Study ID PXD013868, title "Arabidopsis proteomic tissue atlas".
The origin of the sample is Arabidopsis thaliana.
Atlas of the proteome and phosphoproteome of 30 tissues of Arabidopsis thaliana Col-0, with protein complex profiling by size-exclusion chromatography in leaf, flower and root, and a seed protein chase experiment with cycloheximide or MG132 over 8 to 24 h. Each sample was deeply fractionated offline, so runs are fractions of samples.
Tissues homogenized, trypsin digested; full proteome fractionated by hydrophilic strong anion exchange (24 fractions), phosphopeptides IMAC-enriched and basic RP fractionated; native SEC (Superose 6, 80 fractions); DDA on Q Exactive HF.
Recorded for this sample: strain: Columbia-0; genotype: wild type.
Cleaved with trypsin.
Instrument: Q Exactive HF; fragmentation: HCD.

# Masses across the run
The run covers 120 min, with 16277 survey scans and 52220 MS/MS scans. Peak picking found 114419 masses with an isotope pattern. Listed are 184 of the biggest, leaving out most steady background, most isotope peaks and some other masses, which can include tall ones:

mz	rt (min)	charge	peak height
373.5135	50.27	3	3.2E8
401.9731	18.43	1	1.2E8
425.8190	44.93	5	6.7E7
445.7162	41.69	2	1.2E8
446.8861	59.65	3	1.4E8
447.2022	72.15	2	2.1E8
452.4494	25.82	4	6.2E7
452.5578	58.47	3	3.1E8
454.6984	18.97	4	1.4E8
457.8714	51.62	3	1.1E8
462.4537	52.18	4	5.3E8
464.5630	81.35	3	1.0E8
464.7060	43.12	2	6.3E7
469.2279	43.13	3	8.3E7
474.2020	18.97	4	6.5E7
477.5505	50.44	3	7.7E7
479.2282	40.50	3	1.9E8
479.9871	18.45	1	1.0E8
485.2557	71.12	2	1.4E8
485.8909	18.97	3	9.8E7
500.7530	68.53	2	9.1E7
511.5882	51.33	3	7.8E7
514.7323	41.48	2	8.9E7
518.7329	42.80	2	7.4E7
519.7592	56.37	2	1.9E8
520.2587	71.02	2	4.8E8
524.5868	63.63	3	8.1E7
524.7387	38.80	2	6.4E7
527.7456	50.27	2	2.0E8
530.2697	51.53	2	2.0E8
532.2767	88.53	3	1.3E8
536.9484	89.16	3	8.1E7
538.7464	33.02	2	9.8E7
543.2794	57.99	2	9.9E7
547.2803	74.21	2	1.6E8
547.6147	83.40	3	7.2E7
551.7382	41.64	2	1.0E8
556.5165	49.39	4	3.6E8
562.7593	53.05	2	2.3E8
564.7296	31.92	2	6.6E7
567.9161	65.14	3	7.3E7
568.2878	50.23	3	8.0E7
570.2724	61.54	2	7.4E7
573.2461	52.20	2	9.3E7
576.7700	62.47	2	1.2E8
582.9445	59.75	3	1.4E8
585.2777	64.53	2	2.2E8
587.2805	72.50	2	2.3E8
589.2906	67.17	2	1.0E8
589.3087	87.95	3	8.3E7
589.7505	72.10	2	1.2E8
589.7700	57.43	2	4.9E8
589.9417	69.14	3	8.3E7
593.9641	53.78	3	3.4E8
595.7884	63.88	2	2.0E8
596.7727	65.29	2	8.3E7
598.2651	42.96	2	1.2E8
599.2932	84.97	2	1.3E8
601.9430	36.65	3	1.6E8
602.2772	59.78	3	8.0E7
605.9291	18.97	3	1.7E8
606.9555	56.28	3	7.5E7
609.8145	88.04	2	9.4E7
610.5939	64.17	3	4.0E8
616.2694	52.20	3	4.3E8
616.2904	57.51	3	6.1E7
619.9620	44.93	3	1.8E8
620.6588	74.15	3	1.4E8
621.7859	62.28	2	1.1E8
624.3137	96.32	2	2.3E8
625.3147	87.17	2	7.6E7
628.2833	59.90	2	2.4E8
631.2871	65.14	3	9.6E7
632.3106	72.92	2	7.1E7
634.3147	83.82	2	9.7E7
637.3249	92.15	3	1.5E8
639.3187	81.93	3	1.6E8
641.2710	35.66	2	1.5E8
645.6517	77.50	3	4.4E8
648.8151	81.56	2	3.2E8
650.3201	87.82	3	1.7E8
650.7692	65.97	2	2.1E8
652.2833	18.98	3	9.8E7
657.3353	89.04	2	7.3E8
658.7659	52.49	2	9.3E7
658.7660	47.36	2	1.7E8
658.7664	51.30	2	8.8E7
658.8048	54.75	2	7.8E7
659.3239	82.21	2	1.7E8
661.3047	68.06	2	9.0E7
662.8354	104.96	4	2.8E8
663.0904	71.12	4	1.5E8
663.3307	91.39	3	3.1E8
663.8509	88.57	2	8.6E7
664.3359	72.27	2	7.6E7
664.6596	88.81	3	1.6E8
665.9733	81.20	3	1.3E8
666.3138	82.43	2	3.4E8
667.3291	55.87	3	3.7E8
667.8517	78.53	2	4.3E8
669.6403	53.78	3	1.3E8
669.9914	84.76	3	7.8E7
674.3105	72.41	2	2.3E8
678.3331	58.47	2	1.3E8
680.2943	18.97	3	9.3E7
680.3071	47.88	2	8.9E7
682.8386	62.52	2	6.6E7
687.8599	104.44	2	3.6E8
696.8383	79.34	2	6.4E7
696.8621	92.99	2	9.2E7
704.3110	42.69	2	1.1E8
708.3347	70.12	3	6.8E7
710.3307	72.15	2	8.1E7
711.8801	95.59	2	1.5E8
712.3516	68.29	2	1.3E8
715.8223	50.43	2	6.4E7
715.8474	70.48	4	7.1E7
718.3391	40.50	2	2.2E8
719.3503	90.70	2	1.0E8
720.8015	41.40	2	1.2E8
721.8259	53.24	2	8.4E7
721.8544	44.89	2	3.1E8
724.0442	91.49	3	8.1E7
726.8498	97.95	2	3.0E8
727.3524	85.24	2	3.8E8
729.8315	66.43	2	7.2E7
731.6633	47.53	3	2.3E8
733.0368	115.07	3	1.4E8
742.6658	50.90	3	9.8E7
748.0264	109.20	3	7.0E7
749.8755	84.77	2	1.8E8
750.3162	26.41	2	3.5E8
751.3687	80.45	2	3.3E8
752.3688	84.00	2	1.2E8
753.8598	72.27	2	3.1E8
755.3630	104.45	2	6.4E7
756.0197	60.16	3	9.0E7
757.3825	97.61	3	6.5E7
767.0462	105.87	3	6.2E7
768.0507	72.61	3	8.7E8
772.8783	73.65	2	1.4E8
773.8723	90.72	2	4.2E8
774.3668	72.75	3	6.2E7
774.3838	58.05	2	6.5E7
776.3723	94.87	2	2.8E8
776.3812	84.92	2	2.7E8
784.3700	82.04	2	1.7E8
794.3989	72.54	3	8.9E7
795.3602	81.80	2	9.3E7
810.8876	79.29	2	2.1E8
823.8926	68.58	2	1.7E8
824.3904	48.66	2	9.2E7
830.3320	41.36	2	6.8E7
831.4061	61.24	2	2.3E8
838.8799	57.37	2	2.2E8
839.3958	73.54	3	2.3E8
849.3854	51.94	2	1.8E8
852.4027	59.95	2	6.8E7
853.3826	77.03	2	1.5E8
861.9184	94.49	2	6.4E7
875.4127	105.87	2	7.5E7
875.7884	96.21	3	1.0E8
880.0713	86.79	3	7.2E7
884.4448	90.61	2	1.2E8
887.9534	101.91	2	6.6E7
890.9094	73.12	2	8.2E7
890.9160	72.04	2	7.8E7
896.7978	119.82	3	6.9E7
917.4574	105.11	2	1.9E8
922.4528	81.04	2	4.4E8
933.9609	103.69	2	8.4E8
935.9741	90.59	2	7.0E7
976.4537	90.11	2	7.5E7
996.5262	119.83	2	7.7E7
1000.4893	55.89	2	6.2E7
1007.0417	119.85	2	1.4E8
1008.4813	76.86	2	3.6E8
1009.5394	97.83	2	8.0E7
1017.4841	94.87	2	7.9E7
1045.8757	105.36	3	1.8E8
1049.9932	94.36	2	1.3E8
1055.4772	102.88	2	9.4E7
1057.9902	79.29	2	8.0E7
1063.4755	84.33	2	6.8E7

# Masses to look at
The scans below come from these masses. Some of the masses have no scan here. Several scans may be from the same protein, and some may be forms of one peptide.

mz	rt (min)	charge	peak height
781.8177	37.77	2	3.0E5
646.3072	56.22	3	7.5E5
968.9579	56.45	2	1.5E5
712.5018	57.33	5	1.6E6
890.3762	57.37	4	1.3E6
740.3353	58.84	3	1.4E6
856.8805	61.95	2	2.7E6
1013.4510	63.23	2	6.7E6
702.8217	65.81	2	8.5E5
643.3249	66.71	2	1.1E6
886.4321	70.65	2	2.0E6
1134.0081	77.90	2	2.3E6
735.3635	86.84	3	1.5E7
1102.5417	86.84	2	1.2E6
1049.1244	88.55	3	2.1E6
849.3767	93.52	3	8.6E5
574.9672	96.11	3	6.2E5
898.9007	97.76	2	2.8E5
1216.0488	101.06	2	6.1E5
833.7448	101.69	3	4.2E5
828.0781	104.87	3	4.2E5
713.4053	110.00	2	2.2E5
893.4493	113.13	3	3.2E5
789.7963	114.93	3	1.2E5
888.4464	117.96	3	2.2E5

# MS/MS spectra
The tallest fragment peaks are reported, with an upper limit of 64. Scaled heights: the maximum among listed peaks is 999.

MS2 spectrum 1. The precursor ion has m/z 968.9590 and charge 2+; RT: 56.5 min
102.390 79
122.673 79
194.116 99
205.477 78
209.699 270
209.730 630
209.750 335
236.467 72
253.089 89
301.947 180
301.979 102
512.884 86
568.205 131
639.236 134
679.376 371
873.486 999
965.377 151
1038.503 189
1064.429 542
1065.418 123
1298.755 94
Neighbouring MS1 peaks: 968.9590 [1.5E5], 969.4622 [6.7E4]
Proposed peptide: HDDEAAYYVPPPPPSGPK (90%)
Annotated peaks: y7 (679.376), y9 (873.486), b2 (253.089), b5 (568.205), b6 (639.236), b8 (965.377), b9 (1064.429)

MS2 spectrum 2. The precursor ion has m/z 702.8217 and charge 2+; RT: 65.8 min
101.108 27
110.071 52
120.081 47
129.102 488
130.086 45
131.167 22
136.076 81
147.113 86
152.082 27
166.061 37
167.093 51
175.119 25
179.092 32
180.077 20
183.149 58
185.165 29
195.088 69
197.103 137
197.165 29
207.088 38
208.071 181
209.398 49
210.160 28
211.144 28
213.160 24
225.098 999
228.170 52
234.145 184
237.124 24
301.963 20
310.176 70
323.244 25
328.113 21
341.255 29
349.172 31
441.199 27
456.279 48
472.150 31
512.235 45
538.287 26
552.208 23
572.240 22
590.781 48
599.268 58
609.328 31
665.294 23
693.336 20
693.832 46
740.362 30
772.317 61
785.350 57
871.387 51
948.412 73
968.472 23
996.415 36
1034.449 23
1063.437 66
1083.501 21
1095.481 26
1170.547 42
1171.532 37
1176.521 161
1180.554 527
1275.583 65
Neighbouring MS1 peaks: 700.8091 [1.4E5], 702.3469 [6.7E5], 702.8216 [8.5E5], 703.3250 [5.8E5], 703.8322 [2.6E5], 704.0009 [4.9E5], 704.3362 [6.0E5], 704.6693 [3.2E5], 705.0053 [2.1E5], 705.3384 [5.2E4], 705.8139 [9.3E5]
Proposed peptide: SHPDDIMAEVYK (90%)
Annotated peaks: y1 (147.113), y2 (310.176), y4 (538.287), y5 (609.328), y6 (740.362), y8 (968.472), y9 (1083.501), y10 (1180.554), y10^2+ (590.781), b2 (225.098), b5 (552.208), b6 (665.294), b9 (996.415), b10 (1095.481), y1-H2O (129.102), y1-NH3 (130.086), b2-H2O (207.088), a2 (197.103), internal PDD (328.113), internal PDDI (441.199), internal PDDIM (572.240), imm K (101.108), imm H (110.071), imm Y (136.076)
Apparently also in the isolation window: KVLDYWSYDSK/2 at m/z 702.35, with b2 (228.170), y2 (234.145), b3 (341.255), y3 (349.172), b4 (456.279), y4 (512.235), y5 (599.268), y6 (785.350), y7 (948.412), y8 (1063.437), b9 (1170.547), y9 (1176.521), y10 (1275.583)

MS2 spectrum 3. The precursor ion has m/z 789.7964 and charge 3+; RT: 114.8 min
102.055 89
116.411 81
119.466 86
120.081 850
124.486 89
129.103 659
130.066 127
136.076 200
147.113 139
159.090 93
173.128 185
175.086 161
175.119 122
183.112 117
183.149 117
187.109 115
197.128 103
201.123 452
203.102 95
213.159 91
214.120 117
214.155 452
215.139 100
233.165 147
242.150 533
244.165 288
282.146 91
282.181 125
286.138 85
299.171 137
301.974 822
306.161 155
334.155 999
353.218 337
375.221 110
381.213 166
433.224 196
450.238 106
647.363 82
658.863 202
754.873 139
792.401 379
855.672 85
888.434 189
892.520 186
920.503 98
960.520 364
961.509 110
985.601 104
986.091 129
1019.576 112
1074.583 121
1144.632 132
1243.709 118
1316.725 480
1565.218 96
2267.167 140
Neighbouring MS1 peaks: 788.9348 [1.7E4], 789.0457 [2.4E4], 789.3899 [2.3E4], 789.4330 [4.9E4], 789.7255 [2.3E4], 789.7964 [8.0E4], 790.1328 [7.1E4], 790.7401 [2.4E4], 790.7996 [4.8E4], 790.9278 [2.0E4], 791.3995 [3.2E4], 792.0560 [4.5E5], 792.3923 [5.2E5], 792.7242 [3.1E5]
Proposed peptide: QLGVSVIQLLPSLVKPAQSYAR (90%)
Annotated peaks: y1 (175.119), y7 (792.401), y8 (920.503), y9 (1019.576), y12 (1316.725), y12^2+ (658.863), y16^2+ (892.520), b2 (242.150), b3 (299.171), b3-NH3 (282.146), b4-NH3 (381.213), a2 (214.155), imm Y (136.076)

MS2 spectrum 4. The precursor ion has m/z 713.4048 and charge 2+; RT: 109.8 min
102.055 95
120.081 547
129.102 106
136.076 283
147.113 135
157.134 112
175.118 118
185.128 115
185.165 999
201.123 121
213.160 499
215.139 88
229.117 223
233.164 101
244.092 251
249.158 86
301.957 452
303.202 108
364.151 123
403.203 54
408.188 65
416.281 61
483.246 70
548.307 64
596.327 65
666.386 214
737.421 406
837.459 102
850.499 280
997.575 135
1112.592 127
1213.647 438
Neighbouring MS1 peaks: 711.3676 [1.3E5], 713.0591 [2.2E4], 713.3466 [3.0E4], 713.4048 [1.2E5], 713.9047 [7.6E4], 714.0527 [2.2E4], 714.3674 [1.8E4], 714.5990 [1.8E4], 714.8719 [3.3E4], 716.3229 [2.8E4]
Proposed peptide: LVTDFIASYIGVK (99%)
Annotated peaks: y1 (147.113), y3 (303.202), y4 (416.281), y6 (666.386), y7 (737.421), y8 (850.499), y9 (997.575), y10 (1112.592), y11 (1213.647), b2 (213.160), y1-H2O (129.102), a2 (185.165), internal IA-CO (157.134), internal IA (185.128), internal VT (201.123), internal TDF (364.151), imm F (120.081), imm Y (136.076)

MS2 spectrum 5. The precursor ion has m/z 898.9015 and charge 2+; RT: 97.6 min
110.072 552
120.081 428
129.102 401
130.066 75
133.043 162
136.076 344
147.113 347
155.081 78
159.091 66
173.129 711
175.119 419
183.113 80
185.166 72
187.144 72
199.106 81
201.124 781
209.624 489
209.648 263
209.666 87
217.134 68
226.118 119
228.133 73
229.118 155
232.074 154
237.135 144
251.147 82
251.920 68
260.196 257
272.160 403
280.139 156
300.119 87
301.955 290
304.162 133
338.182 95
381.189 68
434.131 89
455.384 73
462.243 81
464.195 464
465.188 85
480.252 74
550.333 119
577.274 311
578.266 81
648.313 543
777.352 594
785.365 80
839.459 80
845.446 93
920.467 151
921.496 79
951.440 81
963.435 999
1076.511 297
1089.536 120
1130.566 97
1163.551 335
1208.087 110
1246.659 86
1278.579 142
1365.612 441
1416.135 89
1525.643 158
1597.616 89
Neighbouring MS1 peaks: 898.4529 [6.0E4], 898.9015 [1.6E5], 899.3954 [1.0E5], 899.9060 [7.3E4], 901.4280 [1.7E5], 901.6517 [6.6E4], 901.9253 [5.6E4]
Proposed peptide: SLAC(+57.02)SDSLWEALC(+57.02)ER (99%)
Annotated peaks: y1 (175.119), y2 (304.162), y3 (464.195), y4 (577.274), y5 (648.313), y6 (777.352), y7 (963.435), y8 (1076.511), y9 (1163.551), y10 (1278.579), y11 (1365.612), y12 (1525.643), b2 (201.124), b3 (272.160), b2-H2O (183.113), a2 (173.129), internal AC(+57.02) (232.074), internal AC(+57.02)SD (434.131), imm C(cam) (133.043), imm W (159.091)

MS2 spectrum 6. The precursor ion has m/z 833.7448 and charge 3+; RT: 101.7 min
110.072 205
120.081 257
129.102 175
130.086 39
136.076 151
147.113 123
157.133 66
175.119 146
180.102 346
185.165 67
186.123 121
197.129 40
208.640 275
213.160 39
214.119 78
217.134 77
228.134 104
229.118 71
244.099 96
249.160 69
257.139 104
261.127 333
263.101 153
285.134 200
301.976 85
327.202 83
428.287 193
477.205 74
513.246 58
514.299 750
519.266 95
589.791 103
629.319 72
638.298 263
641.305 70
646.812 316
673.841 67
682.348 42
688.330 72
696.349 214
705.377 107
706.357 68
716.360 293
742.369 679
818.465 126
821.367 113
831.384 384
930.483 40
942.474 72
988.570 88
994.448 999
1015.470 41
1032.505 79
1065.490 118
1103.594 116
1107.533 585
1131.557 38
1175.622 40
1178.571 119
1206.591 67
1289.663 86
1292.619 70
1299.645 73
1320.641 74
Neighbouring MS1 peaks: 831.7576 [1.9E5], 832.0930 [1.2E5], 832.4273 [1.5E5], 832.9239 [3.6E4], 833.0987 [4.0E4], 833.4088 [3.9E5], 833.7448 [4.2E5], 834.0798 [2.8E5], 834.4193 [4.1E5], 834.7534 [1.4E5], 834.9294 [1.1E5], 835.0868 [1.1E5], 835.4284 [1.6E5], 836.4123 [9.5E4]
Proposed peptide: LM(+15.99)SETKDPFLNVIYDSDPLER via the M+1 peak (99%)
Annotated peaks: y1 (175.119), y4 (514.299), y5 (629.319), y6 (716.360), y7 (831.384), y8 (994.448), y9 (1107.533), y10 (1206.591), y11 (1320.641), b2 (261.127), b4 (477.205), b7 (821.367), b9 (1065.490), b10 (1178.571), b10^2+ (589.791), b11 (1292.619), b11^2+ (646.812), b12^2+ (696.349), b2-CH4SO (197.129), b6-H2O (688.330), b11-NH3^2+ (638.298), internal VI-CO (185.165), internal NV-CO (186.123), internal VI (213.160), internal NV (214.119), internal LN (228.134), internal LNV (327.202), imm F (120.081), imm Y (136.076)

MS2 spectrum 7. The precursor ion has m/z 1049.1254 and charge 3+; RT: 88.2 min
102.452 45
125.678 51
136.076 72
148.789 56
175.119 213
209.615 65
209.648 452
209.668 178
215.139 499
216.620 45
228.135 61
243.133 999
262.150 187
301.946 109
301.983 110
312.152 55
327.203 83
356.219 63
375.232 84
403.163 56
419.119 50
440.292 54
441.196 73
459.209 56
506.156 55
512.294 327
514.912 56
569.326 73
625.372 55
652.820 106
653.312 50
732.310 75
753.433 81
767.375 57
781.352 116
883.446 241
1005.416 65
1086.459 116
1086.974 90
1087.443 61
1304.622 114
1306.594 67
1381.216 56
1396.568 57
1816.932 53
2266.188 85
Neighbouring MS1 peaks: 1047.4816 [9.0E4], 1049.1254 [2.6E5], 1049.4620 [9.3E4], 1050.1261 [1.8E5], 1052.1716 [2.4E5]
Proposed peptide: IELSEC(+57.02)EIYASC(+57.02)EPC(+57.02)PM(+15.99)C(+57.02)FGAIHLSR (90%)
Annotated peaks: y1 (175.119), y2 (262.150), y3 (375.232), y4 (512.294), y5 (625.372), y7 (753.433), y11 (1304.622), y11^2+ (652.820), y13^2+ (781.352), y18^2+ (1086.459), b2 (243.133), b3 (356.219), b6 (732.310), a2 (215.139), internal C(+57.02)EI (403.163), internal ELSE (459.209), internal SEC(+57.02)E (506.156), imm Y (136.076)

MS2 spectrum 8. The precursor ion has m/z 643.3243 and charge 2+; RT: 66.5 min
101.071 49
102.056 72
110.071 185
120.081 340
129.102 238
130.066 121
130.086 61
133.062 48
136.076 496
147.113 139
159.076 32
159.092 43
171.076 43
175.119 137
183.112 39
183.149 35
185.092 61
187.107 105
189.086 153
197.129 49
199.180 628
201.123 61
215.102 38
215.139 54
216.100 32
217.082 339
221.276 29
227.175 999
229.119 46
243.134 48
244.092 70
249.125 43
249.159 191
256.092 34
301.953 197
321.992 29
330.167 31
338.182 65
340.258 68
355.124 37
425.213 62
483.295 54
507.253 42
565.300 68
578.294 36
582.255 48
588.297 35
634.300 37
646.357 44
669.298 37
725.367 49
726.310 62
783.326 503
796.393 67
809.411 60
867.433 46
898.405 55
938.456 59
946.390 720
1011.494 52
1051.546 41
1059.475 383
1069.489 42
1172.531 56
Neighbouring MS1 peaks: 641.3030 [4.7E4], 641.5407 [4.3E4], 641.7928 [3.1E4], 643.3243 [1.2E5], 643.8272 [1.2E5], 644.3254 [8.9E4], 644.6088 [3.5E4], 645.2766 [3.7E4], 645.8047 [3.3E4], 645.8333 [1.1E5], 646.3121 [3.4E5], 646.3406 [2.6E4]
Proposed peptide: ILIYGGEDSYR (99%)
Annotated peaks: y1 (175.119), y2 (338.182), y3 (425.213), y6 (726.310), y7 (783.326), y8 (946.390), y9 (1059.475), b2 (227.175), b3 (340.258), a2 (199.180), internal GGE (244.092), imm E (102.056), imm Y (136.076)

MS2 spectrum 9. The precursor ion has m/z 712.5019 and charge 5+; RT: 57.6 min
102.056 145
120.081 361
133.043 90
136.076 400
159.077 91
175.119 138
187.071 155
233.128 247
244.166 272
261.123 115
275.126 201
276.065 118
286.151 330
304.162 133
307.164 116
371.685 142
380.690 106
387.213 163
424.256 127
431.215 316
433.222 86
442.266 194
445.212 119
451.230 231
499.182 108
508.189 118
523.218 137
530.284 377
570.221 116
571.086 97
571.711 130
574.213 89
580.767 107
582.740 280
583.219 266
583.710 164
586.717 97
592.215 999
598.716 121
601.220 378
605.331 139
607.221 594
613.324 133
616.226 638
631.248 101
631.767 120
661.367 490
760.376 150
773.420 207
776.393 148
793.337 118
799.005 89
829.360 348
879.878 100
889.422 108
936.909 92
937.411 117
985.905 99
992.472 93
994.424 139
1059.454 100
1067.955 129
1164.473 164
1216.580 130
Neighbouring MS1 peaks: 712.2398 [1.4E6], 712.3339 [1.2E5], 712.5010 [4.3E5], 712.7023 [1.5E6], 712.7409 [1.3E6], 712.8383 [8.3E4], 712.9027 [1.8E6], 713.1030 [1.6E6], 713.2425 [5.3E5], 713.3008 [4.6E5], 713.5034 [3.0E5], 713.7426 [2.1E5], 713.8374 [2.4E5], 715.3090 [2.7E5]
Proposed peptide: HHGVVTEEC(+57.02)DPYFDNTGC(+57.02)SHPGC(+57.02)EPAYPTPK (99%)
Annotated peaks: y2 (244.166), y4 (442.266), y5 (605.331), y7 (773.420), y7^2+ (387.213), y15^2+ (829.360), y16^2+ (879.878), y17^2+ (936.909), y18^2+ (994.424), y19^2+ (1067.955), y21^3+ (799.005), b2 (275.126), b4 (431.215), b5 (530.284), b7 (760.376), b7^2+ (380.690), b8 (889.422), b8^2+ (445.212), b10 (1164.473), b10^2+ (582.740), y4-H2O (424.256), y18-NH3^2+ (985.905), b6-H2O (613.324), b6-H2O^2+ (307.164), b7-H2O^2+ (371.685), internal TG (159.077), internal PY-CO (233.128), internal PY (261.123), internal C(+57.02)D (276.065), internal DPYF (523.218), imm E (102.056), imm F (120.081), imm C(cam) (133.043), imm Y (136.076), y17^2+ isotope (937.411)

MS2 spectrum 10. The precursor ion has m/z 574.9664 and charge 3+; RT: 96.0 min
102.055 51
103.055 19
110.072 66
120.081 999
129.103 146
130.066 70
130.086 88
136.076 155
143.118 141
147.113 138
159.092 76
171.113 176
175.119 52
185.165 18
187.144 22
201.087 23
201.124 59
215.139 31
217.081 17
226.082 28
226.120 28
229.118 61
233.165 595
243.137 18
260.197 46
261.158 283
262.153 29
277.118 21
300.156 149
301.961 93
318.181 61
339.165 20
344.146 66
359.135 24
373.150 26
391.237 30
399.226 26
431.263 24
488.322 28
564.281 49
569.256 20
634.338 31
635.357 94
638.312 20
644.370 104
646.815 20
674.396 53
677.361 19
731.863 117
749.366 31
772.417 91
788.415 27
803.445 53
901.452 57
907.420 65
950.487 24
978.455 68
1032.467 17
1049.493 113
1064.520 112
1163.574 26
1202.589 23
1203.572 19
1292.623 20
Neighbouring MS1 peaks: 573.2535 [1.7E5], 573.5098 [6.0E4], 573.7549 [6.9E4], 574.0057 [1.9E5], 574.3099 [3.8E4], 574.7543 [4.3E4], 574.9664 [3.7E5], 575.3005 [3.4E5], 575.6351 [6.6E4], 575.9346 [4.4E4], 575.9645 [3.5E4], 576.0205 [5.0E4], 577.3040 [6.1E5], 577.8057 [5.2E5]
Proposed peptide: FLGLEVYEHGFGINK (99%)
Annotated peaks: y1 (147.113), y6 (635.357), y7 (772.417), y8 (901.452), y9 (1064.520), y10 (1163.574), y14^2+ (788.415), b2 (261.158), b3 (318.181), b4 (431.263), b11 (1292.623), b11^2+ (646.815), b13^2+ (731.863), y1-H2O (129.103), y1-NH3 (130.086), y11-NH3^2+ (638.312), b10-H2O^2+ (564.281), a2 (233.165), internal LG-CO (143.118), internal LG (171.113), internal EV-CO (201.124), internal EV (229.118), internal GLE (300.156), internal GLEV (399.226), imm E (102.055), imm H (110.072), imm F (120.081), imm Y (136.076)

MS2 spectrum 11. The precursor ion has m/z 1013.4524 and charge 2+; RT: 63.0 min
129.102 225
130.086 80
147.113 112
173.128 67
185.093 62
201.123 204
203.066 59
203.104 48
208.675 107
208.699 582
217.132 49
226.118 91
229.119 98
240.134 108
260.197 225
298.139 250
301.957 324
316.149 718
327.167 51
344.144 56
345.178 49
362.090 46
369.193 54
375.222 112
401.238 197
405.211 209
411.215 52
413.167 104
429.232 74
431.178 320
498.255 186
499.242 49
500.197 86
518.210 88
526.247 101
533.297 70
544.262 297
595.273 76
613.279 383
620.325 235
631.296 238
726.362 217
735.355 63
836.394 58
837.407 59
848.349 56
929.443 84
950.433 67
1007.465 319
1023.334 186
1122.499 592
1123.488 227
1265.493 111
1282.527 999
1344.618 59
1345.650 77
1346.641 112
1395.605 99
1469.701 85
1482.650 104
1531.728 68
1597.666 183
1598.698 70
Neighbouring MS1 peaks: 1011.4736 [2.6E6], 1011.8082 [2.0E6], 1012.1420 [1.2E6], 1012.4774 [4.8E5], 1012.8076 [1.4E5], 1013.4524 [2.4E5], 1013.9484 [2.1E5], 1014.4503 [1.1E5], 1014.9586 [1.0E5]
Proposed peptide: ISDLDSIC(+57.02)N(+0.98)GNTDSSADLK (99%)
Annotated peaks: y1 (147.113), y2 (260.197), y3 (375.222), y5 (533.297), y6 (620.325), y7 (735.355), y8 (836.394), y9 (950.433), y10 (1007.465), y11 (1122.499), y12 (1282.527), y13 (1395.605), y14 (1482.650), y15 (1597.666), b2 (201.123), b3 (316.149), b4 (429.232), b5 (544.262), b6 (631.296), y1-H2O (129.102), y1-NH3 (130.086), y12-NH3 (1265.493), b3-H2O (298.139), b5-H2O (526.247), b6-H2O (613.279), b7-H2O (726.362), a2 (173.128), a4 (401.238), internal SD (203.066), internal DL (229.119), internal DLD (344.144), internal SDLD (431.178)

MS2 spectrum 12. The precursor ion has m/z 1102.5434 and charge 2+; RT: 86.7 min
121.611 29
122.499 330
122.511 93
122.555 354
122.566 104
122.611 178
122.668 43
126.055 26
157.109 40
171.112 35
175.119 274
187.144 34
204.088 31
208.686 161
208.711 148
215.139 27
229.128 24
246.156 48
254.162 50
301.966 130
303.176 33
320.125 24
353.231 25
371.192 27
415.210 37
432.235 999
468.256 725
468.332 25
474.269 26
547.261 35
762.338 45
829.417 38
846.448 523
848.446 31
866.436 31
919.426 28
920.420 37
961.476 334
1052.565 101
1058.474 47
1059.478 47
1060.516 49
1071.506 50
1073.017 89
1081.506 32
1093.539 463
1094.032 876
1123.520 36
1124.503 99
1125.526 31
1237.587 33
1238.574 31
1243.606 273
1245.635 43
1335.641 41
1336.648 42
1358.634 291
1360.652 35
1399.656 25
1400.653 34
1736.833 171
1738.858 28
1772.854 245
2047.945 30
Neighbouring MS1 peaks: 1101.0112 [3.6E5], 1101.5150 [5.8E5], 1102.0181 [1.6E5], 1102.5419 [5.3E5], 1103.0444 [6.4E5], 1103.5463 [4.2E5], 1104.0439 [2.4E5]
Proposed peptide: RPVDANNVYVDDSLVDWAR (99%)
Annotated peaks: y1 (175.119), y2 (246.156), y3 (432.235), y4 (547.261), y7 (846.448), y8 (961.476), y15 (1736.833), b2 (254.162), b3 (353.231), b4 (468.256), b11 (1243.606), b12 (1358.634), b15^2+ (829.417), b16 (1772.854), y1-H2O (157.109), y2-NH3 (229.128), y3-NH3 (415.210), y9-NH3 (1059.478), b8-H2O (848.446), parent-H2O^2+ (1093.539), parent-NH3^2+ (1094.032)

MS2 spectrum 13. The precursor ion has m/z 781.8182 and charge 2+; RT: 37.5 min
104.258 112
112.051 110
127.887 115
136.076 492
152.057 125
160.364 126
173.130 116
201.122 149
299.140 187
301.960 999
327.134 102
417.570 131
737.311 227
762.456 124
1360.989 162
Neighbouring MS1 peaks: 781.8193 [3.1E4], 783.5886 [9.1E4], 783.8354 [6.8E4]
Proposed peptide: ISEADYM(+15.99)SDTGSDR (60%)
Annotated peaks: y7 (737.311), b2 (201.122), a2 (173.130), imm Y (136.076)

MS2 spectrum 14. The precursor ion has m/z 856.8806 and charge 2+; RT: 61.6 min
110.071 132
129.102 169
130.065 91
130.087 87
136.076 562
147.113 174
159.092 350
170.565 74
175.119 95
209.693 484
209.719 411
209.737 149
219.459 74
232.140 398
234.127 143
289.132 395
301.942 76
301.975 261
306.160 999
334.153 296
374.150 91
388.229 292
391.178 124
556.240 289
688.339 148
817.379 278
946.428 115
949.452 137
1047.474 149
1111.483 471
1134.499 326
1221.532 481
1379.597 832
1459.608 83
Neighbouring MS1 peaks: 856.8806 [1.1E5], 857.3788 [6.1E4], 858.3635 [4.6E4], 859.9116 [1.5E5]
Proposed peptide: WFGTSSTEENGEGVGR (99%)
Annotated peaks: y1 (175.119), y2 (232.140), y4 (388.229), y7 (688.339), y8 (817.379), y9 (946.428), y10 (1047.474), y11 (1134.499), y12 (1221.532), y14 (1379.597), b2 (334.153), b3 (391.178), a2 (306.160), imm W (159.092)

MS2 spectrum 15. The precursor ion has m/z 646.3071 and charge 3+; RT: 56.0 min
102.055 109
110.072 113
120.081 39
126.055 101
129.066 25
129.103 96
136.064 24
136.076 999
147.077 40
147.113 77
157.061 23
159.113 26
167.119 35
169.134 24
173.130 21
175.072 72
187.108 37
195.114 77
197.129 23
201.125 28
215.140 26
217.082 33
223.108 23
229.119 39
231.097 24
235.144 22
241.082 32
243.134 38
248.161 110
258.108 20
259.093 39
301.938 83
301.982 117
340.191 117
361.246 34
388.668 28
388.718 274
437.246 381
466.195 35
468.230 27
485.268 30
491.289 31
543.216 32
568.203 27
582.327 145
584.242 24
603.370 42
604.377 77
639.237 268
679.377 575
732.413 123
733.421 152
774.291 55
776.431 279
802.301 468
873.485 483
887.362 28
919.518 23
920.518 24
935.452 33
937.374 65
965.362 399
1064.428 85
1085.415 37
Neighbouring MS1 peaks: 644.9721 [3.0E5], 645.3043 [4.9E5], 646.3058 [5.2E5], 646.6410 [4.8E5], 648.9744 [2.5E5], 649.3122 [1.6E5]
The same neutral mass as scan 1, in a different charge state and at about the same time. The peaks in common include scan 1's b5, b6, b8, b9, y7 and y9.
Proposed peptide: HDDEAAYYVPPPPPSGPK (99%)
Annotated peaks: y1 (147.113), y5 (485.268), y6 (582.327), y7 (679.377), y7^2+ (340.191), y8 (776.431), y8^2+ (388.718), y9 (873.485), y9^2+ (437.246), b5 (568.203), b6 (639.237), b7 (802.301), b8 (965.362), b9 (1064.428), y1-H2O (129.103), a8 (937.374), internal PP-CO (167.119), internal VP-CO (169.134), internal PP (195.114), internal VP (197.129), imm E (102.055), imm H (110.072), imm Y (136.076)

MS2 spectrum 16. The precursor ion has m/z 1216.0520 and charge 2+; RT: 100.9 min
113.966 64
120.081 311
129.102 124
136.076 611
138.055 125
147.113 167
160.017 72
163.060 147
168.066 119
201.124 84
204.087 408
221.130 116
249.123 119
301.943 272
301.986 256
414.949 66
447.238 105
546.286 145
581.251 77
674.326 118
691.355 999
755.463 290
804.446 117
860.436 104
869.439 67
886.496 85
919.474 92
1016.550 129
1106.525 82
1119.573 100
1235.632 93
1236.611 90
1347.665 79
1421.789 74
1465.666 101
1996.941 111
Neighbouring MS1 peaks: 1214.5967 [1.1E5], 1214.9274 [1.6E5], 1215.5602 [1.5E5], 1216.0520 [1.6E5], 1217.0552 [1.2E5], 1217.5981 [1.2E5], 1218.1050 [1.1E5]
Proposed peptide: SLSNNTADYC(+57.02)GESIDLPFNWK (90%)
Annotated peaks: y1 (147.113), y3 (447.238), y5 (691.355), y6 (804.446), y7 (919.474), y9 (1119.573), y12 (1465.666), b2 (201.124), y1-H2O (129.102), y5-NH3 (674.326), imm F (120.081), imm Y (136.076)

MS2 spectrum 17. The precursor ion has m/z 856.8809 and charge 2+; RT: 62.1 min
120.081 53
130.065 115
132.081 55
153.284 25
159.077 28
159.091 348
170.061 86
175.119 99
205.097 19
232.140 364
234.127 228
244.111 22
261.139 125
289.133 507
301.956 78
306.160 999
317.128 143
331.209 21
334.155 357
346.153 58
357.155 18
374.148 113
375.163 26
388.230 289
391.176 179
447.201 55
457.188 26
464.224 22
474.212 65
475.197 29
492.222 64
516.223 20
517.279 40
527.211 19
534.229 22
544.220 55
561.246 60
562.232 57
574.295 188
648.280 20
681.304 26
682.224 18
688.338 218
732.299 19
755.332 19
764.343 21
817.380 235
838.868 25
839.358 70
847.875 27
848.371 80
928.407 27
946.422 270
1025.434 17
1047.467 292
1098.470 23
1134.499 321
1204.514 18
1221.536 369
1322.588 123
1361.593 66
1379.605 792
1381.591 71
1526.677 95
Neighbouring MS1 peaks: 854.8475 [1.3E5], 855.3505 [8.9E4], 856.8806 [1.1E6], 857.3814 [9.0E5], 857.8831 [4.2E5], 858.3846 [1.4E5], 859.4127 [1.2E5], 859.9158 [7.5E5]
Same precursor as scan 14. The peaks in common include that scan's y4, y7, y8, y9, y10, y11, y12 and y14.
Proposed peptide: WFGTSSTEENGEGVGR (99%)
Annotated peaks: y1 (175.119), y2 (232.140), y3 (331.209), y4 (388.230), y5 (517.279), y6 (574.295), y7 (688.338), y8 (817.380), y9 (946.422), y10 (1047.467), y11 (1134.499), y12 (1221.536), y13 (1322.588), y14 (1379.605), y15 (1526.677), b2 (334.155), b3 (391.176), b4 (492.222), y9-H2O (928.407), y12-NH3 (1204.514), y14-H2O (1361.593), y14-H2O^2+ (681.304), y15-NH3^2+ (755.332), b4-H2O (474.212), b5-H2O (561.246), b6-H2O (648.280), a2 (306.160), parent-H2O^2+ (847.875), parent-NH3^2+ (848.371), internal GT (159.077), internal FG (205.097), imm F (120.081), imm W (159.091)

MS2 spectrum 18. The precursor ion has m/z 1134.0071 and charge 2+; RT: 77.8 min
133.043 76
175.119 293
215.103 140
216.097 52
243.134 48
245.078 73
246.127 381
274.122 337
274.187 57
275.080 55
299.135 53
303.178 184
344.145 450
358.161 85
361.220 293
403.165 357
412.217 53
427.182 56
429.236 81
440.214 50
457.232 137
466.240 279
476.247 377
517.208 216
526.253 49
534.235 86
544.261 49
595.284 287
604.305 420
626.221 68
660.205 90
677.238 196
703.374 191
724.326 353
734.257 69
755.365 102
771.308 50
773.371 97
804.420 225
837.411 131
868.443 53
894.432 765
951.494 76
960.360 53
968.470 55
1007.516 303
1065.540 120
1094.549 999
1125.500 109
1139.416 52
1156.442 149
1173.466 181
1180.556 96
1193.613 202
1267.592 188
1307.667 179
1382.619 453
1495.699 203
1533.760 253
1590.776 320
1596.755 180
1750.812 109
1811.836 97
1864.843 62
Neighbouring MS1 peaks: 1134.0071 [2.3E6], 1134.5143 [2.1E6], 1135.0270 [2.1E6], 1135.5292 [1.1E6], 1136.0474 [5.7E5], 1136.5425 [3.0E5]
Proposed peptide: C(+57.02)LENC(+57.02)GPENVSLGLEEYQR (99%)
Annotated peaks: y1 (175.119), y2 (303.178), y3 (466.240), y4 (595.284), y5 (724.326), y6 (837.411), y7 (894.432), y8 (1007.516), y9 (1094.549), y10 (1193.613), y11 (1307.667), y13 (1533.760), y14 (1590.776), y15 (1750.812), y16 (1864.843), b2 (274.122), b3 (403.165), b4 (517.208), b5 (677.238), b6 (734.257), b8 (960.360), b10 (1173.466), b10-NH3 (1156.442), a1 (133.043), a2 (246.127), parent-NH3^2+ (1125.500), internal LE (243.134), internal NC(+57.02) (275.080), internal PENV (440.214)

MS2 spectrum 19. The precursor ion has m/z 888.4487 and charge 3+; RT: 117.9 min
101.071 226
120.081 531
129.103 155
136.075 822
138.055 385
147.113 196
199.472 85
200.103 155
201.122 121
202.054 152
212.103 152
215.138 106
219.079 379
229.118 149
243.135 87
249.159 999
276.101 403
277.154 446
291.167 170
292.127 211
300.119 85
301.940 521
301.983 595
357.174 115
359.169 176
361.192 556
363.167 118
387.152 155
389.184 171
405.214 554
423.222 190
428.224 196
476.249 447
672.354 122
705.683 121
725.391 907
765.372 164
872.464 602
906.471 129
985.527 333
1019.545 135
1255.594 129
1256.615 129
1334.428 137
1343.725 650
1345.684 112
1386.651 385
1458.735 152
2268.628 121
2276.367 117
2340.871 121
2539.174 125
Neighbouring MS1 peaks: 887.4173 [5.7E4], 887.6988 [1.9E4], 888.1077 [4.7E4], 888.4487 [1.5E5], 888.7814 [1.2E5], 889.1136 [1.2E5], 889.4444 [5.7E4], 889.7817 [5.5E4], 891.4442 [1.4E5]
Proposed peptide: LYQAVDAAEMLDPNFLFPSLHSGK (90%)
Annotated peaks: y1 (147.113), y3 (291.167), y4 (428.224), y7 (725.391), y8 (872.464), y12 (1343.725), y12^2+ (672.354), y13 (1458.735), b2 (277.154), b3 (405.214), b4 (476.249), y1-H2O (129.103), a2 (249.159), internal QA (200.103), internal SL (201.122), internal PN (212.103), internal LD (229.118), internal YQ (292.127), internal AVDA (357.174), internal PNF (359.169), internal YQA (363.167), internal DAAE (387.152), imm Q (101.071), imm F (120.081), imm Y (136.075)

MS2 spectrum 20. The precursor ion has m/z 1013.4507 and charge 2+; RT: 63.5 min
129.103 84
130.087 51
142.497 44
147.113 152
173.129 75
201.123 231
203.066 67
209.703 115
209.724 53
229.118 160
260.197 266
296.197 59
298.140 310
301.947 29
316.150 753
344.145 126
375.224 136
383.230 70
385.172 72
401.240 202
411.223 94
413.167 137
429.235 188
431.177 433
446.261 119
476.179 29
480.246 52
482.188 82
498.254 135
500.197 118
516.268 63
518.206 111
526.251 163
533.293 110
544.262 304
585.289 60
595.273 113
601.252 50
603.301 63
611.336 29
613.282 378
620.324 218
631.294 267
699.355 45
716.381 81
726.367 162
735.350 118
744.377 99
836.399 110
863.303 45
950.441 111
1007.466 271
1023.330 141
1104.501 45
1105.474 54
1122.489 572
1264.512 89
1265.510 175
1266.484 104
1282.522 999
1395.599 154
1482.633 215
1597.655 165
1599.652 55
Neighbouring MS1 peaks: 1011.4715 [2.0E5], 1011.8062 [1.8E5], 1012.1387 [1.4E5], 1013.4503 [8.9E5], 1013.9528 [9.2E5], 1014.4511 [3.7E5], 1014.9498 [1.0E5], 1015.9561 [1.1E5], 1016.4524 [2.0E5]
The same precursor as scan 11. Recurring here: scan 11's y8, y9, y10, y11, y12, y13, y14 and y15.
Proposed peptide: ISDLDSIC(+57.02)N(+0.98)GNTDSSADLK (99%)
Annotated peaks: y1 (147.113), y2 (260.197), y3 (375.224), y4 (446.261), y5 (533.293), y6 (620.324), y7 (735.350), y8 (836.399), y9 (950.441), y10 (1007.466), y11 (1122.489), y12 (1282.522), y13 (1395.599), y14 (1482.633), y15 (1597.655), b2 (201.123), b3 (316.150), b4 (429.235), b5 (544.262), b6 (631.294), b7 (744.377), y1-H2O (129.103), y1-NH3 (130.087), y5-NH3 (516.268), y6-NH3 (603.301), y11-NH3 (1105.474), y12-H2O (1264.512), b3-H2O (298.140), b4-H2O (411.223), b5-H2O (526.251), b6-H2O (613.282), b7-H2O (726.367), a2 (173.129), a4 (401.240), a7 (716.381), internal SD (203.066), internal DL (229.118), internal DLD (344.145), internal SDLD (431.177), internal DSIC(+57.02) (476.179)

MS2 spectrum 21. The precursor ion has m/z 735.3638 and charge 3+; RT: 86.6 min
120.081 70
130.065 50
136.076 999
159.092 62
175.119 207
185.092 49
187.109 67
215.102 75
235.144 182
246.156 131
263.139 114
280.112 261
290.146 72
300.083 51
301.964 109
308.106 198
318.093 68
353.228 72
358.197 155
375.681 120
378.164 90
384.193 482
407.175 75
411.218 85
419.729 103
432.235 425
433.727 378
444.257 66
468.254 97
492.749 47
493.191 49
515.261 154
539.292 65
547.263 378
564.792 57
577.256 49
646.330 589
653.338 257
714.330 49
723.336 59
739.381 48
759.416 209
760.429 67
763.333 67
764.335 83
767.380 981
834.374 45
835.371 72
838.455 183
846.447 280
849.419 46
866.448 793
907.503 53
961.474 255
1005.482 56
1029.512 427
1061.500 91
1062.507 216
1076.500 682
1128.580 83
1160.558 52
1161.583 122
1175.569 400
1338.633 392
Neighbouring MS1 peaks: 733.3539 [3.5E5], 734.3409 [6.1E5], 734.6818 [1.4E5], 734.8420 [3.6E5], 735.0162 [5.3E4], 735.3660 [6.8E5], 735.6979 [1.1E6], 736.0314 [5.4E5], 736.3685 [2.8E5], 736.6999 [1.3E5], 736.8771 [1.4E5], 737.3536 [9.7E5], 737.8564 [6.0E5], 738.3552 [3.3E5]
The same neutral mass as scan 12, in a different charge state and at about the same time. The peaks in common include that scan's b3, b4, y1, y2, y3, y4, y7 and y8.
Proposed peptide: RPVDANNVYVDDSLVDWAR (99%)
Annotated peaks: y1 (175.119), y2 (246.156), y3 (432.235), y4 (547.263), y5 (646.330), y6 (759.416), y7 (846.447), y8 (961.474), y9 (1076.500), y10 (1175.569), y11 (1338.633), b3 (353.228), b4 (468.254), b5 (539.292), b6 (653.338), b7 (767.380), b7^2+ (384.193), b8 (866.448), b8^2+ (433.727), b9 (1029.512), b9^2+ (515.261), b10 (1128.580), b10^2+ (564.792), b13^2+ (723.336), b7-NH3^2+ (375.681), b8-NH3 (849.419), b13-H2O^2+ (714.330), a7 (739.381), a8 (838.455), internal VD-CO (187.109), internal VD (215.102), internal VY-CO (235.144), internal VY (263.139), internal DDS-H2O (300.083), internal DDS (318.093), internal YVD (378.164), internal YVDD (493.191), imm Y (136.076), imm W (159.092)

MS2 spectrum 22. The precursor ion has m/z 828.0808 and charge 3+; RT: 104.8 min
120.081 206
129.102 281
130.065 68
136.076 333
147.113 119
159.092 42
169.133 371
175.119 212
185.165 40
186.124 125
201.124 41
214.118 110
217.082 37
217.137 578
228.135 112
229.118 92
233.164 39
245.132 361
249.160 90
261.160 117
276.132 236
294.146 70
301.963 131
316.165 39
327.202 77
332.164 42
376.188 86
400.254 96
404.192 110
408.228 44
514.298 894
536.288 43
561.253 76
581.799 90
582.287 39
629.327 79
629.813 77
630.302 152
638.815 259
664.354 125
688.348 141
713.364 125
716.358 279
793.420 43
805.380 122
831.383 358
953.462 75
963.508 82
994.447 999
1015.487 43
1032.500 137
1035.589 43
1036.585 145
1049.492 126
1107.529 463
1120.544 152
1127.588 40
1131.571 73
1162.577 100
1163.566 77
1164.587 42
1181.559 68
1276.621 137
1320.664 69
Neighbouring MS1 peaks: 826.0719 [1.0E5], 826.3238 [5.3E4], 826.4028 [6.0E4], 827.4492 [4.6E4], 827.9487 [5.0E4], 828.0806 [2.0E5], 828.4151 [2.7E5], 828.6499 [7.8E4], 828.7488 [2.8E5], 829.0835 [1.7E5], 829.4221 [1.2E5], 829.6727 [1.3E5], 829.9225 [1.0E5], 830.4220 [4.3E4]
Proposed peptide: LMSETKDPFLNVIYDSDPLER (99%)
Annotated peaks: y1 (175.119), y4 (514.298), y5 (629.327), y6 (716.358), y7 (831.383), y8 (994.447), y9 (1107.529), b2 (245.132), b3 (332.164), b7 (805.380), b9 (1049.492), b10 (1162.577), b10^2+ (581.799), b11 (1276.621), b11^2+ (638.815), b12^2+ (688.348), b11-H2O^2+ (629.813), b11-NH3^2+ (630.302), a2 (217.137), internal NV-CO (186.124), internal NV (214.118), internal SE (217.082), internal LN (228.135), internal FL-CO (233.164), internal FL (261.160), internal LNV (327.202), imm F (120.081), imm Y (136.076)

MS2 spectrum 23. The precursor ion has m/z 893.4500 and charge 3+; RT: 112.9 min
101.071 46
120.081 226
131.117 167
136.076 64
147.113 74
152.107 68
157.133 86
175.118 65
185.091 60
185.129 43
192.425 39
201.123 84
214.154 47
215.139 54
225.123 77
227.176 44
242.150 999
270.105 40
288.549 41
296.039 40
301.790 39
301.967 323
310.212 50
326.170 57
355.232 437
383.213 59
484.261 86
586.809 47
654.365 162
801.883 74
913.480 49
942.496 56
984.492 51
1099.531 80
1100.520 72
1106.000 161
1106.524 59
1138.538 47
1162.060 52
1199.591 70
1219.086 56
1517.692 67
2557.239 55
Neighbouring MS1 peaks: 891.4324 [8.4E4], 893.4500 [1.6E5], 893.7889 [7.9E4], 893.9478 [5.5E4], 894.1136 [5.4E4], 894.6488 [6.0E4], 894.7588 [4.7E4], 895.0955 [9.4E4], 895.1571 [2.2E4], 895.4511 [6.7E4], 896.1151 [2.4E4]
Proposed peptide: LQILSTDFIEGDFVDAC(+57.02)VGLTHAR via the M+1 peak (90%)
Annotated peaks: y1 (175.118), y3 (383.213), y4 (484.261), y6 (654.365), y8 (913.480), y9 (984.492), y10 (1099.531), y14 (1517.692), y21^2+ (1162.060), b2 (242.150), b3 (355.232), b2-NH3 (225.123), a2 (214.154), internal LS (201.123), internal LT (215.139), internal IL (227.176), imm Q (101.071), imm F (120.081)

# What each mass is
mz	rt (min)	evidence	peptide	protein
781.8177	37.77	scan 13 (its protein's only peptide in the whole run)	ISEADYM(+15.99)SDTGSDR (uncertain)	RIC7, if the peptide is right (rests on one peptide)
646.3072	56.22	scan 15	HDDEAAYYVPPPPPSGPK	PERK1
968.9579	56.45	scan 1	HDDEAAYYVPPPPPSGPK	PERK1
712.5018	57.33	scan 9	HHGVVTEEC(+57.02)DPYFDNTGC(+57.02)SHPGC(+57.02)EPAYPTPK	CATHB2
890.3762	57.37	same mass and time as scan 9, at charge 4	HHGVVTEEC(+57.02)DPYFDNTGC(+57.02)SHPGC(+57.02)EPAYPTPK	CATHB2
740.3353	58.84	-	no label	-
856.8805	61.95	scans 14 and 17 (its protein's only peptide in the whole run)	WFGTSSTEENGEGVGR	Uncharacterized protein (A0A178US80) (rests on one peptide)
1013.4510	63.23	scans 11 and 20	ISDLDSIC(+57.02)N(+0.98)GNTDSSADLK	CDA1
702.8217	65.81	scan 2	SHPDDIMAEVYK	CATHB2
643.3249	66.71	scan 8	ILIYGGEDSYR	At1g51550
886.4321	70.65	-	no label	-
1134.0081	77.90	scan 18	C(+57.02)LENC(+57.02)GPENVSLGLEEYQR	At5g11330 (Q9LFM4)
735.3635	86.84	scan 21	RPVDANNVYVDDSLVDWAR	PERK1
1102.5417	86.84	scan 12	RPVDANNVYVDDSLVDWAR	PERK1
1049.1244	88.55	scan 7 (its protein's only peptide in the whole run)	IELSEC(+57.02)EIYASC(+57.02)EPC(+57.02)PM(+15.99)C(+57.02)FGAIHLSR	GSDA (rests on one peptide)
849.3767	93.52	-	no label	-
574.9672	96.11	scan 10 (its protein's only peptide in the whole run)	FLGLEVYEHGFGINK	MED14 (rests on one peptide)
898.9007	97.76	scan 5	SLAC(+57.02)SDSLWEALC(+57.02)ER	At1g51550
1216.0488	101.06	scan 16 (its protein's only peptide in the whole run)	SLSNNTADYC(+57.02)GESIDLPFNWK	LCAT4 (rests on one peptide)
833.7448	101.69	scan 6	LM(+15.99)SETKDPFLNVIYDSDPLER via the M+1 peak	At5g11330 (Q9LFM4)
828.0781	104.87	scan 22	LMSETKDPFLNVIYDSDPLER	At5g11330 (Q9LFM4)
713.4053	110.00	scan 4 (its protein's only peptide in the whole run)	LVTDFIASYIGVK	At5g45960 (rests on one peptide)
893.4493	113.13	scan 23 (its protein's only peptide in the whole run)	LQILSTDFIEGDFVDAC(+57.02)VGLTHAR via the M+1 peak	T11I11.160 (rests on one peptide)
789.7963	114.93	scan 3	QLGVSVIQLLPSLVKPAQSYAR	CDA1
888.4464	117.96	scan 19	LYQAVDAAEMLDPNFLFPSLHSGK	SDE3

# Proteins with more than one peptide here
- Scans 1, 12, 15 and 21: 2 peptides of Proline-rich receptor-like protein kinase PERK1 (PERK1, Q9LV48). These scans cover residues 170-187 and 478-496 of its 652 residues.
- Scans 2 and 9: 2 peptides of Cathepsin B-like protease 2 (CATHB2, Q93VC9). These scans cover residues 188-218 and 245-256 of its 362 residues.
- Scans 3, 11 and 20: 2 peptides of Cytidine deaminase 1 (CDA1, O65896). These scans cover residues 19-40 and 176-194 of its 301 residues.
- Scans 5 and 8: 2 peptides of F-box/kelch-repeat protein At1g51550 (At1g51550, Q9C8K7). These scans cover residues 53-67 and 362-372 of its 478 residues.
- Scans 6, 18 and 22: 2 peptides of At5g11330 (At5g11330, Q9LFM4). These scans cover residues 284-304 and 341-359 of its 408 residues.